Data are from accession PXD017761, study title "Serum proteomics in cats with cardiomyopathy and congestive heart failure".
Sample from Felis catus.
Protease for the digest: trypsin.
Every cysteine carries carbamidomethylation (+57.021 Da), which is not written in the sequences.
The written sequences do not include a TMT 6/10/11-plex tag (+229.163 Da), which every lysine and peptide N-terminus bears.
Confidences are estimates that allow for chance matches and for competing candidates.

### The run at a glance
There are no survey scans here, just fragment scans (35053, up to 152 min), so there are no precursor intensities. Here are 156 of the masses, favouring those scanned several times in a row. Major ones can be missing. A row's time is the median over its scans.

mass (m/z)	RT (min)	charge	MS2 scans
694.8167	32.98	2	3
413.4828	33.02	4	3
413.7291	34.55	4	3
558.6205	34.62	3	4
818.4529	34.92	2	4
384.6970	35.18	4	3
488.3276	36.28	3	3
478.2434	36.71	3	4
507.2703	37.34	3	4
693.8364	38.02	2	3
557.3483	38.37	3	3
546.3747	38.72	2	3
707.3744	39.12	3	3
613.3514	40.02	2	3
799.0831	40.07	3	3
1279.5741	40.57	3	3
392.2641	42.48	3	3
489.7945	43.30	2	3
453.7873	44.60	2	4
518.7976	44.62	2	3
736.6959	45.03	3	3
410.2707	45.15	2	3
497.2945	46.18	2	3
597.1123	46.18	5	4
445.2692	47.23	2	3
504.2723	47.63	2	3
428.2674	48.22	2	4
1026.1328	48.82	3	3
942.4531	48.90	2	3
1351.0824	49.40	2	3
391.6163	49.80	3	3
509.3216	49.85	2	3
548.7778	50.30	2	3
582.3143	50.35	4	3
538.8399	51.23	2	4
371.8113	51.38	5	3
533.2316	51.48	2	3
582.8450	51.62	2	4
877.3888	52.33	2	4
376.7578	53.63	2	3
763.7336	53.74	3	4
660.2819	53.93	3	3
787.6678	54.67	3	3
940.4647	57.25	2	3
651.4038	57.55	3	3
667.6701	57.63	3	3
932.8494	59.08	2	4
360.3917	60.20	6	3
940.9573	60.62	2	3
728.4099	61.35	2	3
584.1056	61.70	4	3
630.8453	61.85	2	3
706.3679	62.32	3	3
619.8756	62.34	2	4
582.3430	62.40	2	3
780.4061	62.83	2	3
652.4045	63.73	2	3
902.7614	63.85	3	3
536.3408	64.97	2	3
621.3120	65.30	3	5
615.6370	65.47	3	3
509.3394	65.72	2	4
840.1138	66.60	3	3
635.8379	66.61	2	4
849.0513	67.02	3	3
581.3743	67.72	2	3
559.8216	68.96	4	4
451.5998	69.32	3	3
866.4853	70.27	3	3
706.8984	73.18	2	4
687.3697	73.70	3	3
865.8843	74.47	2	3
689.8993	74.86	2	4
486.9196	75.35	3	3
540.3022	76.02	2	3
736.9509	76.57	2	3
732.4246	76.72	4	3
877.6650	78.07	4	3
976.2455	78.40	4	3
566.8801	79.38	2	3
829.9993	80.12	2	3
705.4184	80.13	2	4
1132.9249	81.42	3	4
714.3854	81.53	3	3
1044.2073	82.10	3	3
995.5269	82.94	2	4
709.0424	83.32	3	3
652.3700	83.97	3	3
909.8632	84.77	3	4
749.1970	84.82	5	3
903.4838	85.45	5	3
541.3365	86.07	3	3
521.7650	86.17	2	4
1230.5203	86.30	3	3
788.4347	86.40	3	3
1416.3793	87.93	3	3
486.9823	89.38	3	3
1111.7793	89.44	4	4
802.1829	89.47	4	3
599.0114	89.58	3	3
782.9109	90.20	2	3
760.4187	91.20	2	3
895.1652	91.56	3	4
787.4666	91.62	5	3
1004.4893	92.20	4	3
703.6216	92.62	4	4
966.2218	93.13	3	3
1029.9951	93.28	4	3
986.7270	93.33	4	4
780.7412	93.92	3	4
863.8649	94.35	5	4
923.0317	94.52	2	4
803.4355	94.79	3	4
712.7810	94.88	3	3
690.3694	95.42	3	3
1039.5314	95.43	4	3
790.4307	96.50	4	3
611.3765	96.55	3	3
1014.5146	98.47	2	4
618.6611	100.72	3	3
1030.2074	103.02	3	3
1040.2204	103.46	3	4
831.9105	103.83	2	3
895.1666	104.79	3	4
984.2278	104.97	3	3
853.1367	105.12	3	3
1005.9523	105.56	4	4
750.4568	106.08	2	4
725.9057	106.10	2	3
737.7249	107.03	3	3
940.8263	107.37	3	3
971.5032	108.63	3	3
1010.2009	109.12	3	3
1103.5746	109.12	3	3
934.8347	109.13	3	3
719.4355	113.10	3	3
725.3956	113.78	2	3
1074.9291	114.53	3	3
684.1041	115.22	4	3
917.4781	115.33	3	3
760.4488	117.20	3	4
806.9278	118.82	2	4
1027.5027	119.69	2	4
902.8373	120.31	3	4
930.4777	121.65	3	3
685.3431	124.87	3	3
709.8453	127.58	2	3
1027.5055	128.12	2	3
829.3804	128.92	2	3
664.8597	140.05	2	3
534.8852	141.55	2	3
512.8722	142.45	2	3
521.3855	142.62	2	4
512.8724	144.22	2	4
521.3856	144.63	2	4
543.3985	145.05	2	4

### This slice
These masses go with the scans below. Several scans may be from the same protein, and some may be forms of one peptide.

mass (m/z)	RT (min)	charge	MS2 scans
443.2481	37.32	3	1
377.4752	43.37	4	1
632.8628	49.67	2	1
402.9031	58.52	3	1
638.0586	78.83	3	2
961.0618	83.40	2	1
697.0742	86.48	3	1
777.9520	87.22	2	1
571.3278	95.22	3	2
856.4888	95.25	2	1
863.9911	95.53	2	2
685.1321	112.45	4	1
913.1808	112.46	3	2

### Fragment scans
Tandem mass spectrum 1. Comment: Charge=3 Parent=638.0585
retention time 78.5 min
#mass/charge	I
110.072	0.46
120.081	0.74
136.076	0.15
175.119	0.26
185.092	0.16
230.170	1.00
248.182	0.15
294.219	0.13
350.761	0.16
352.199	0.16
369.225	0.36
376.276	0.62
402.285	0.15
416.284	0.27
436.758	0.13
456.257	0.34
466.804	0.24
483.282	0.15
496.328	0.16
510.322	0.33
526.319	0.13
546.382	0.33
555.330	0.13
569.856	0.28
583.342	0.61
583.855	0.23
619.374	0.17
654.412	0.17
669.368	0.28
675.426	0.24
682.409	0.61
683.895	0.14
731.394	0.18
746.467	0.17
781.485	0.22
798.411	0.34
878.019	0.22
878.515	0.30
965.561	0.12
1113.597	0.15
Call: KLMTSFAEGLK
Certainty: very high
Protein: Apolipoprotein C-I (APOC1, P0DM82)
Marked peaks:
- Imm-F, 120.08
- intact tag, 230.17
- b1^2, 294.22
- b2^2, 350.76
- y1, 376.28
- b3^2, 416.28
- b4^2, 466.80
- b5^2, 510.32
- y3, 546.38
- b6^2, 583.86
- b7^2, 619.37
- y4, 675.43
- b8^2, 683.90
- y5, 746.47

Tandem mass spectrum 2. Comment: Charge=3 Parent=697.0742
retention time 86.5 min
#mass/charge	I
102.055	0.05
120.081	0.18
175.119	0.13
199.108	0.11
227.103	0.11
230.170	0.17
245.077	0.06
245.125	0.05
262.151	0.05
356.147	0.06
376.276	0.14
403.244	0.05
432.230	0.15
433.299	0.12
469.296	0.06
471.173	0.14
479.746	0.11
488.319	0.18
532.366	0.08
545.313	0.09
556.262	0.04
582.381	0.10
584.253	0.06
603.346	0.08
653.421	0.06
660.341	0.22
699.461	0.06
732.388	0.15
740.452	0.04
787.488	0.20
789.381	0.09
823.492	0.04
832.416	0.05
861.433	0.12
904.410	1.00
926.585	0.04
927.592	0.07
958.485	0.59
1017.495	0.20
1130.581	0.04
Call: APAIASTFSNIPNSLK
Certainty: high
Protein: Apolipoprotein C-I (APOC1, P0DM82)
Marked peaks:
- Imm-F, 120.08
- intact tag, 230.17
- y1, 376.28
- b3, 469.30
- b4, 582.38
- b5, 653.42
- b6, 740.45
- y5, 787.49
- b7-H2O, 823.49

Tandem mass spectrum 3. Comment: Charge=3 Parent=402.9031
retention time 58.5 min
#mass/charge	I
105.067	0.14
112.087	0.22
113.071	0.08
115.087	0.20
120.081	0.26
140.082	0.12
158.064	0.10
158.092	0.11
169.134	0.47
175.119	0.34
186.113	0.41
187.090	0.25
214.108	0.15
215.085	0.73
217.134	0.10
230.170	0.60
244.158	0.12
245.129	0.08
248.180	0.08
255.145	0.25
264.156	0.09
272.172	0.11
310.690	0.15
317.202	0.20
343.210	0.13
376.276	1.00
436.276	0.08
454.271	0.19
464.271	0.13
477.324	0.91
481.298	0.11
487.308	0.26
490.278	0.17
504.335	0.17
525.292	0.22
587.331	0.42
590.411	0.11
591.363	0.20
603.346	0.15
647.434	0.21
Call: SFRPFAPR
Certainty: very high
Protein: Lipopolysaccharide-binding protein (LBP, A0ABI8A2Q5)
Marked peaks:
- Imm-R-NH3, 112.09
- Imm-F, 120.08
- y1-NH3, 158.09
- y1, 175.12
- intact tag, 230.17
- y2-NH3, 255.15
- y2, 272.17
- b3^2, 310.69
- b1, 317.20
- y3, 343.21
- a2, 436.28
- b2, 464.27
- y4, 490.28
- y5, 587.33
- b3-NH3, 603.35

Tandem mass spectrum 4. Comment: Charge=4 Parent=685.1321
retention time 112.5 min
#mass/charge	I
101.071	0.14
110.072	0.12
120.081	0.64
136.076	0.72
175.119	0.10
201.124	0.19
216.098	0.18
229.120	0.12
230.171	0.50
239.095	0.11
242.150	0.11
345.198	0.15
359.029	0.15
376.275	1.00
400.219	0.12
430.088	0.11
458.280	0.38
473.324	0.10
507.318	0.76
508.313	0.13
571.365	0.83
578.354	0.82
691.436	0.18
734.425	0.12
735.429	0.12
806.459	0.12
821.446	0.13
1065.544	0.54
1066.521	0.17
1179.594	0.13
Call: DIIYSEDLQSQLAILDIAMK
Certainty: very high
Protein: Vitamin K-dependent protein S (PROS1, A0ABI7XN73)
Marked peaks:
- Imm-Q, 101.07
- Imm-Y, 136.08
- internal-DL-CO, 201.12
- internal-QS, 216.10
- internal-DL, 229.12
- intact tag, 230.17
- internal-LQ, 242.15
- b1, 345.20
- y1, 376.28
- internal-SQLA, 400.22
- b2, 458.28
- y2, 507.32
- y7-NH3^2, 508.31
- b3, 571.37
- y3, 578.35
- y4, 691.44
- b4, 734.43
- y5, 806.46
- b5, 821.45
- b7, 1065.54

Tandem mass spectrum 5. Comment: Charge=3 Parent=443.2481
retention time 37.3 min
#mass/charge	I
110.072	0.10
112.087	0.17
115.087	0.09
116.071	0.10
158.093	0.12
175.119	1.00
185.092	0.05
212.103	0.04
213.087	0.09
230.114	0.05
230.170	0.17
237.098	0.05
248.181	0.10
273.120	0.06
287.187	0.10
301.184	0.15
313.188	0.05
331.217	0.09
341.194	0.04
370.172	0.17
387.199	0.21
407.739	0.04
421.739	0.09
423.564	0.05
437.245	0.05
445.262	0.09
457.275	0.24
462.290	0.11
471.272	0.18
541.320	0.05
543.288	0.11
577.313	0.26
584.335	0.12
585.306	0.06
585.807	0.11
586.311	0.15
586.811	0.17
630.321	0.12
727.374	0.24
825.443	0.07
Call: TNRPSGVPDR
Certainty: very high
Protein: Ig lambda variable (A0A291NHA5)
Marked peaks:
- Imm-R-NH3, 112.09
- y1-NH3, 158.09
- y1, 175.12
- internal-PS, 185.09
- internal-PD, 213.09
- intact tag, 230.17
- y2-NH3, 273.12
- b3^2, 301.18
- b1, 331.22
- internal-RPS, 341.19
- y3-NH3, 370.17
- y3, 387.20
- b6^2, 421.74
- parent-H2O^3, 437.25
- b2, 445.26
- b7^2, 471.27
- y5, 543.29
- b9^2, 577.31
- b3-NH3, 584.34
- y6, 630.32
- y7, 727.37
- b6-NH3, 825.44

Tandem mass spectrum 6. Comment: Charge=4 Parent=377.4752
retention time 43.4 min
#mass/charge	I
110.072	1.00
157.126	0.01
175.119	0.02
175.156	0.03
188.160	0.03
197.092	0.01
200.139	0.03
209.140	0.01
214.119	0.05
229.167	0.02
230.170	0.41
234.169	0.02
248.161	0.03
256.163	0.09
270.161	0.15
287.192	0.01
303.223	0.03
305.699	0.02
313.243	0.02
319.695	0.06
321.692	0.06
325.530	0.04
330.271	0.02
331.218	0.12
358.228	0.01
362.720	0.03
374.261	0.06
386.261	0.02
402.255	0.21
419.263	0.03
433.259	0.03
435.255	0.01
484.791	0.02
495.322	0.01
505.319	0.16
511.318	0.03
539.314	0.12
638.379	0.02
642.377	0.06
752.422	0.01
Call: TAHVNIHKE
Certainty: very high
Protein: EF-hand domain-containing protein (S100A12, A0ABI7X1Z7)
Marked peaks:
- Imm-H, 110.07
- internal-VN, 214.12
- intact tag, 230.17
- b3^2, 270.16
- a1, 303.22
- b4^2, 319.70
- y3^2, 321.69
- b1, 331.22
- a2, 374.26
- b2, 402.26
- b6^2, 433.26
- y5^2, 435.26
- y6^2, 484.79
- internal-HK, 495.32
- y2, 505.32
- a3, 511.32
- b3, 539.31
- b4, 638.38
- y3, 642.38
- b5, 752.42

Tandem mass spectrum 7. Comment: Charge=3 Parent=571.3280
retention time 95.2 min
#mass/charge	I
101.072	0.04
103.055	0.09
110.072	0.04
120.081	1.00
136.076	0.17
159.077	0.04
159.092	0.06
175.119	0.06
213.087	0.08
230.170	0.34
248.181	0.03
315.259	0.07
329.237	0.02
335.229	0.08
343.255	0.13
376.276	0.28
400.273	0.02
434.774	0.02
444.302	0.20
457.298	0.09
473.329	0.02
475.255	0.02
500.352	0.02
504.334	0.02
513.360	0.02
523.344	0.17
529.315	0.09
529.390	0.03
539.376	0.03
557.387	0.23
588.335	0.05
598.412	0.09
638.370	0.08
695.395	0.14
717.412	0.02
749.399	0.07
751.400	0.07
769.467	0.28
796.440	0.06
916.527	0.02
Call: ITLPDFTGDFK
Certainty: very high
Protein: Lipopolysaccharide-binding protein (LBP, A0ABI8A2Q5)
Marked peaks:
- Imm-F, 120.08
- internal-TG, 159.08
- internal-PD, 213.09
- intact tag, 230.17
- a1, 315.26
- b1, 343.26
- y1, 376.28
- b2, 444.30
- y2, 523.34
- a3, 529.39
- b3-H2O, 539.38
- b3, 557.39
- y3, 638.37
- y4, 695.40
- b5, 769.47
- y5, 796.44
- b6, 916.53

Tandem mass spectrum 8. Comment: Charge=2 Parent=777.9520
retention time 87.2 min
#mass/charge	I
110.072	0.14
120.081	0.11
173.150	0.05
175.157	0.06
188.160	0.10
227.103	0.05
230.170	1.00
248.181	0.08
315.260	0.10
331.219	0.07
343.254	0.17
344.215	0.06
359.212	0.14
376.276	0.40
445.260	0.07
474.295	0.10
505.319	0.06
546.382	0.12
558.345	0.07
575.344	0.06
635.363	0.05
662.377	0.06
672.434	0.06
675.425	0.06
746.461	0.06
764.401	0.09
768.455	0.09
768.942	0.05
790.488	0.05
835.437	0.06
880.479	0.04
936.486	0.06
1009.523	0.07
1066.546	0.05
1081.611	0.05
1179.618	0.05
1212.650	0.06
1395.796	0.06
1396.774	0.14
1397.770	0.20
Relative to scan 1, the neutral mass is about 357.26 Da lighter. Shared peaks include scan 1's y1, y3, y4 and y5.
Call: LMTSFAEGLK
Certainty: very high
Protein: Apolipoprotein C-I (APOC1, P0DM82)
Marked peaks:
- Imm-F, 120.08
- intact tag, 230.17
- a1, 315.26
- b1, 343.25
- y1, 376.28
- b2, 474.30
- y3, 546.38
- b3, 575.34
- b4, 662.38
- y4, 675.43
- y5, 746.46
- parent-H2O^2, 768.94
- b6, 880.48
- b7, 1009.52
- b8, 1066.55
- y8, 1081.61
- b9, 1179.62
- y9, 1212.65

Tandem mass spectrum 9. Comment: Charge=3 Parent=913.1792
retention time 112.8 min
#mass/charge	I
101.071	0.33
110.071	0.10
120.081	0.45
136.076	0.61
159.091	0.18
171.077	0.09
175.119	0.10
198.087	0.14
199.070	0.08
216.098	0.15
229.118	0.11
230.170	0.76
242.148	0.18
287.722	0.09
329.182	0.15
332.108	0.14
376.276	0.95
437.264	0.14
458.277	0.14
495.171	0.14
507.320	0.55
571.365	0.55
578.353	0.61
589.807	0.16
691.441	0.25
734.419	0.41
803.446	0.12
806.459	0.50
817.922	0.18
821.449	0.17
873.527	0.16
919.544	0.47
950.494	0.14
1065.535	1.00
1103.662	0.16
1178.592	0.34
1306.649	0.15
Same neutral mass as scan 4, at another charge and at about the same time. Recurring here: that scan's b4, b5, b7, y1, y2, y3, y4 and y5.
Call: DIIYSEDLQSQLAILDIAMK
Certainty: very high
Protein: Vitamin K-dependent protein S (PROS1, A0ABI7XN73)
Marked peaks:
- Imm-Q, 101.07
- Imm-Y, 136.08
- internal-QS-H2O, 198.09
- internal-QS, 216.10
- internal-DL, 229.12
- intact tag, 230.17
- internal-LQ, 242.15
- internal-LQS, 329.18
- internal-SED, 332.11
- y1, 376.28
- b2, 458.28
- internal-YSED, 495.17
- y2, 507.32
- b3, 571.37
- y3, 578.35
- y4, 691.44
- b4, 734.42
- b5-H2O, 803.45
- y5, 806.46
- b5, 821.45
- y6, 919.54
- b6, 950.49
- b7, 1065.54
- y8, 1103.66
- b8, 1178.59
- b9, 1306.65

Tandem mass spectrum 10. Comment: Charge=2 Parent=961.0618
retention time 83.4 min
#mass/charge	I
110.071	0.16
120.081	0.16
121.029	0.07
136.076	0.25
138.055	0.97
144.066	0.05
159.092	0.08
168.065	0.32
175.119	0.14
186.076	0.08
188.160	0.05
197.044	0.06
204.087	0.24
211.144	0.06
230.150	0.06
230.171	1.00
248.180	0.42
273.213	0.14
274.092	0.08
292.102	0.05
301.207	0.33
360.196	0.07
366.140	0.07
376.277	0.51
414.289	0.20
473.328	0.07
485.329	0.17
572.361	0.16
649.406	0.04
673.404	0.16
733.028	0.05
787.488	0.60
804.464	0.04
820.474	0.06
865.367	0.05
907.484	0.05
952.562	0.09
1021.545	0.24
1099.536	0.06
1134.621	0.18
Against scan 2, this peptide measures about 168.09 Da lighter. Shared peaks include that scan's y1 and y5. Moved by the same mass: scan 2's b3 to 301.21 (b1 here), b4 to 414.29 (b2 here), b5 to 485.33 (b3 here), b6 to 572.36 (b4 here).
Call: AIASTFSNIPNSLK
Certainty: very high
Protein: Apolipoprotein C-I (APOC1, P0DM82)
Marked peaks:
- Imm-F, 120.08
- intact tag, 230.17
- a1, 273.21
- b1, 301.21
- y1, 376.28
- b2, 414.29
- b3, 485.33
- b4, 572.36
- b5, 673.40
- y5, 787.49
- b6, 820.47
- parent-NH3^2, 952.56
- b8, 1021.55
- b9, 1134.62

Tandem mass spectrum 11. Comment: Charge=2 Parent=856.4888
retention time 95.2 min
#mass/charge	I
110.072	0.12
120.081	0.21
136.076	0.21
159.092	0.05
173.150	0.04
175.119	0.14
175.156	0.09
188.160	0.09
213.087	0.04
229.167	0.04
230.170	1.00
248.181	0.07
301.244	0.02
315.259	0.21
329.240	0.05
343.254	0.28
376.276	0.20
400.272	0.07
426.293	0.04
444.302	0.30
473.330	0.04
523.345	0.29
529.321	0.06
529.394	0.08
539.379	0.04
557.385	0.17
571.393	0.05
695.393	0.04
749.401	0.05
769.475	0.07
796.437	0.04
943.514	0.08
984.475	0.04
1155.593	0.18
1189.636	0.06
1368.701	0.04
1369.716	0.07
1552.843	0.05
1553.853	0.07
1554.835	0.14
Same neutral mass as scan 7, at another charge and at about the same time. Recurring here: that scan's b1, b2, b3, b5, y1, y2, y4 and y5.
Call: ITLPDFTGDFK
Certainty: very high
Protein: Lipopolysaccharide-binding protein (LBP, A0ABI8A2Q5)
Marked peaks:
- Imm-F, 120.08
- internal-PD, 213.09
- intact tag, 230.17
- a1, 315.26
- b1, 343.25
- y1, 376.28
- b2-H2O, 426.29
- b2, 444.30
- y2, 523.35
- a3, 529.39
- b3-H2O, 539.38
- b3, 557.39
- y4, 695.39
- b5, 769.48
- y5, 796.44
- y6, 943.51
- y8, 1155.59
- b9, 1189.64
- y10, 1369.72

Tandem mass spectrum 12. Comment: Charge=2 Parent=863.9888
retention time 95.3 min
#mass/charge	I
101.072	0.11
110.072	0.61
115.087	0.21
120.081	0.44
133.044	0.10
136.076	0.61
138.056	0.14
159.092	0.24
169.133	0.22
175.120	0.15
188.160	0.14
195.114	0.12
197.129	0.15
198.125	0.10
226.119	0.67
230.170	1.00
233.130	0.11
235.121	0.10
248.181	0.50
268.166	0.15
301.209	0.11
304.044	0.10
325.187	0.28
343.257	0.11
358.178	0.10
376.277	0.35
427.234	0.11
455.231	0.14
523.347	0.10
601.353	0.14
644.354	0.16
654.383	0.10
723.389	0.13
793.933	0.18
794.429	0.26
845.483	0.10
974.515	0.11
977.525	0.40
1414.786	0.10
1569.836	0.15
Call: ATAQMLEVMFK
Certainty: very high
Protein: Lipopolysaccharide-binding protein (LBP, A0ABI8A2Q5)
Marked peaks:
- Imm-Q, 101.07
- Imm-F, 120.08
- intact tag, 230.17
- b1, 301.21
- y1, 376.28
- y2, 523.35
- b4, 601.35
- y3, 654.38
- b6, 845.48
- b7, 974.52

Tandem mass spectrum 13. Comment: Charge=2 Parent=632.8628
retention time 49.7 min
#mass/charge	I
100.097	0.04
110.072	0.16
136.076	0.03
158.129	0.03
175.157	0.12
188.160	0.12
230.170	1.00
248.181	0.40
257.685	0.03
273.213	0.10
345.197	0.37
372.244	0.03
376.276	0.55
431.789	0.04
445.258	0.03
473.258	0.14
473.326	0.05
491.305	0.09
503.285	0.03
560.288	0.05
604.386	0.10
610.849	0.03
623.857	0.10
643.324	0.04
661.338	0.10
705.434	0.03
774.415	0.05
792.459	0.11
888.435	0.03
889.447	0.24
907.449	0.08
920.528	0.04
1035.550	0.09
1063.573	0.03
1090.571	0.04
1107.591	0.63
Call: DQSTIDK
Certainty: very high
Protein: EF-hand domain-containing protein (S100A12, A0ABI7X1Z7)
Marked peaks:
- intact tag, 230.17
- b1, 345.20
- y1, 376.28
- a2, 445.26
- b2, 473.26
- y2, 491.31
- b3, 560.29
- y3, 604.39
- parent-H2O^2, 623.86
- b4-H2O, 643.32
- b4, 661.34
- y4, 705.43
- b5, 774.42
- y5, 792.46
- b6, 889.45
- y6, 920.53

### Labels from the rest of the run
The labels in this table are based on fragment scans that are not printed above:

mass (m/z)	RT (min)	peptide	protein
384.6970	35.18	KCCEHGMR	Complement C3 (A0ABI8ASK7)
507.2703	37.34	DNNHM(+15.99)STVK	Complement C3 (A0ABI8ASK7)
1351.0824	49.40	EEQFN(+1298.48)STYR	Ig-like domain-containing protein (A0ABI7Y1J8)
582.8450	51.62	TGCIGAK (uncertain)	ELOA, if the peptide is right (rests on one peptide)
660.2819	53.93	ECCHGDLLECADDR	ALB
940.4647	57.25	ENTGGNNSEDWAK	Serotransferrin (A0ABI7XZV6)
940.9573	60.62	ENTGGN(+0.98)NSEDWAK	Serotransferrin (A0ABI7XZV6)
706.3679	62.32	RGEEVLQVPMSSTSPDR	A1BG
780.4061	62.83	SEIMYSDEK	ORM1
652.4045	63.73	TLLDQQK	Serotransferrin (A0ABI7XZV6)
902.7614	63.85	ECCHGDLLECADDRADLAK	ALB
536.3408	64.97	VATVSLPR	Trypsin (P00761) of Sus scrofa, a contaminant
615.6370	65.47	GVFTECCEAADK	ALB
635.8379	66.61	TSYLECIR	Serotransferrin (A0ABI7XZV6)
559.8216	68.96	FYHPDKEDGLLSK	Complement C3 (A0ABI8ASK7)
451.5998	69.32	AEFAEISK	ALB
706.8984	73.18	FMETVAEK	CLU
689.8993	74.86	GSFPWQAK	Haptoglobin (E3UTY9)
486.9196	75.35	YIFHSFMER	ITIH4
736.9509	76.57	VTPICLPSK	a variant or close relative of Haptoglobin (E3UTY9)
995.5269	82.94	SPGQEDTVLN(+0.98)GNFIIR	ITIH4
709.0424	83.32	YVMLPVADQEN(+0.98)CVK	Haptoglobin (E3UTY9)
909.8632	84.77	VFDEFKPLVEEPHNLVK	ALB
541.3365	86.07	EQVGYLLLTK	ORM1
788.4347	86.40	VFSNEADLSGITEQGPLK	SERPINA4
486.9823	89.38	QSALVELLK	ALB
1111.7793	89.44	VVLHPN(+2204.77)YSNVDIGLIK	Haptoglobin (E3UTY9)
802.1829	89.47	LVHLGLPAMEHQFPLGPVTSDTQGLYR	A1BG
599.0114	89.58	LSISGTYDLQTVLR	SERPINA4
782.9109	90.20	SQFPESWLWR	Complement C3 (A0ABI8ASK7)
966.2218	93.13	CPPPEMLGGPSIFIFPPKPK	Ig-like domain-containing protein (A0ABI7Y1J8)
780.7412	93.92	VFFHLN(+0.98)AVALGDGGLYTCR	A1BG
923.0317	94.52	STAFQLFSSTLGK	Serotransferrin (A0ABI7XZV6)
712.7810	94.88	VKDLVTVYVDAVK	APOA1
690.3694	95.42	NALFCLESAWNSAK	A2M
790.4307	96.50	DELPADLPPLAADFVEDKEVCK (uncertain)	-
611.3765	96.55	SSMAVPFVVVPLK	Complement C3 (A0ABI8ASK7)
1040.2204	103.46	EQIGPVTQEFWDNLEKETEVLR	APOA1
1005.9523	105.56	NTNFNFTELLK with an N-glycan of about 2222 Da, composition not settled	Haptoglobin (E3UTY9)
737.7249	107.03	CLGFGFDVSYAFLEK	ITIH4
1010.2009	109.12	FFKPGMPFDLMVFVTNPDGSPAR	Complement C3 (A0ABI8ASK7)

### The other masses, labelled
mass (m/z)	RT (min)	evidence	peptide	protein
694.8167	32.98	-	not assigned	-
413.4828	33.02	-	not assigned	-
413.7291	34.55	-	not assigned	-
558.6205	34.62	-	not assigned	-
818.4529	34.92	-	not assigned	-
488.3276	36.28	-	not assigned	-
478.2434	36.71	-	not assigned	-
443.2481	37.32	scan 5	TNRPSGVPDR	Ig lambda variable (A0A291NHA5)
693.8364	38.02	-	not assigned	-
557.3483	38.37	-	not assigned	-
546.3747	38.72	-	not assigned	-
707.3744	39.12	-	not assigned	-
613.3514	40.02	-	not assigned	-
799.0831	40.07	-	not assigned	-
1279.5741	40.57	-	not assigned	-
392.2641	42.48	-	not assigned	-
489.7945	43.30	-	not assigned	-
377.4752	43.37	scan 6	TAHVNIHKE	S100A12
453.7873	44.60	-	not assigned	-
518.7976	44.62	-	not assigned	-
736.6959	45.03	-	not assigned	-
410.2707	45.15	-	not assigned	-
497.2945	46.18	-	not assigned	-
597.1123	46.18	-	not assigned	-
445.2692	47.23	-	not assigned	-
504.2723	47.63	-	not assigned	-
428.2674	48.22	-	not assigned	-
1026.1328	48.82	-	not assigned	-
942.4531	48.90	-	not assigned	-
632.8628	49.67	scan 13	DQSTIDK	S100A12
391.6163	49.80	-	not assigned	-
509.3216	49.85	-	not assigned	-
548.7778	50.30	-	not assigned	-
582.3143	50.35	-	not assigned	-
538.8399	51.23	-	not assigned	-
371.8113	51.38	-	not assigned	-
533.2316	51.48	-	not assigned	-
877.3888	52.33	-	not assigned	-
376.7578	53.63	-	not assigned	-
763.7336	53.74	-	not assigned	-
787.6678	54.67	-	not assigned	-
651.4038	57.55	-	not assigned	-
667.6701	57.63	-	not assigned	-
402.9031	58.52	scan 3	SFRPFAPR	LBP
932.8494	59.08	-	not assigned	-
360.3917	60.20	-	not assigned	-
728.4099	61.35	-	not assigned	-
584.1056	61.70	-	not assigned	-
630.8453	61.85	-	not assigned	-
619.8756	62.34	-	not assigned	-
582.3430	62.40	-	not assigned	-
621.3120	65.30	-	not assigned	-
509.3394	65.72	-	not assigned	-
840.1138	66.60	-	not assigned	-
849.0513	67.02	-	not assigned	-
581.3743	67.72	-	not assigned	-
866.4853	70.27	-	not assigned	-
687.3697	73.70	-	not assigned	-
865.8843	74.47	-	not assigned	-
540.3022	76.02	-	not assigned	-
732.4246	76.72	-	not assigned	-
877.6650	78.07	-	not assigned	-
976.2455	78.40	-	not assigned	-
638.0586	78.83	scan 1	KLMTSFAEGLK	APOC1
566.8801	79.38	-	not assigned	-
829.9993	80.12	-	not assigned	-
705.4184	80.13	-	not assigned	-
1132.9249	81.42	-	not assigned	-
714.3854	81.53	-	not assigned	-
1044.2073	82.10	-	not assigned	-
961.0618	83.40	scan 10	AIASTFSNIPNSLK	APOC1
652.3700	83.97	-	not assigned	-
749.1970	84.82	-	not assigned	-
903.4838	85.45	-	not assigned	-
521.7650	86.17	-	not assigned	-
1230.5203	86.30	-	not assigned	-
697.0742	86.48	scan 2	APAIASTFSNIPNSLK	APOC1
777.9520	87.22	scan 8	LMTSFAEGLK	APOC1
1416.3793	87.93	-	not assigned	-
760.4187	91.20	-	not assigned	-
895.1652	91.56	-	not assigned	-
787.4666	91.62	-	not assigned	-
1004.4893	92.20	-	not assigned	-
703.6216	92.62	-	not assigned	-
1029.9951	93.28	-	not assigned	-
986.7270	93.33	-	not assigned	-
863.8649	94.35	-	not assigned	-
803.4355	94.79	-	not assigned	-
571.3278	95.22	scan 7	ITLPDFTGDFK	LBP
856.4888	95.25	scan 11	ITLPDFTGDFK	LBP
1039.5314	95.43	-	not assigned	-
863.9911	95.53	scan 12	ATAQMLEVMFK	LBP
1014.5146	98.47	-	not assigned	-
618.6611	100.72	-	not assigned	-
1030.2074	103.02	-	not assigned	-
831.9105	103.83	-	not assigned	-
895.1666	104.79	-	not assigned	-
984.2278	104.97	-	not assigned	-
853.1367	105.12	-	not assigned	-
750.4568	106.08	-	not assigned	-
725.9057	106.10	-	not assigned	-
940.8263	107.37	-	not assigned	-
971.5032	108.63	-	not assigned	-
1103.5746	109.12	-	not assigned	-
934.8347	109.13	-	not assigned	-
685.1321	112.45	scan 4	DIIYSEDLQSQLAILDIAMK	PROS1
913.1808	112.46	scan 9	DIIYSEDLQSQLAILDIAMK	PROS1
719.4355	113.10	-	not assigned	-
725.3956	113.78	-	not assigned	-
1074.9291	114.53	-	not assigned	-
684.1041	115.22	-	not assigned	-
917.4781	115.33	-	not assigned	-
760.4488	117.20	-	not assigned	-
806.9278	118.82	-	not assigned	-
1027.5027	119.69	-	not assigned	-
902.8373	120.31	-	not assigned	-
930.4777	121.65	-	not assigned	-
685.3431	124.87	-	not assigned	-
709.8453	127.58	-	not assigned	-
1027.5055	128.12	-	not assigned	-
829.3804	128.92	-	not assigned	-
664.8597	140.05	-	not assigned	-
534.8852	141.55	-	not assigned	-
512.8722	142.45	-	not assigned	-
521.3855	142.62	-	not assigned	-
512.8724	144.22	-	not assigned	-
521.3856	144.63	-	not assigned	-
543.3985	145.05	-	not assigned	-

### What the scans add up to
- Scans 1, 2, 8 and 10: 4 peptides of Apolipoprotein C-I (APOC1, P0DM82). These scans cover residues 27-42 and 61-71 of its 78 residues.
- Scans 3, 7, 11 and 12: 3 peptides of Lipopolysaccharide-binding protein (LBP, A0ABI8A2Q5). These scans cover residues 57-67, 238-248 and 336-343 of its 497 residues.
- Scans 6 and 13: 2 peptides of EF-hand domain-containing protein (S100A12, A0ABI7X1Z7). These scans cover residues 59-65 and 93-101 of its 101 residues.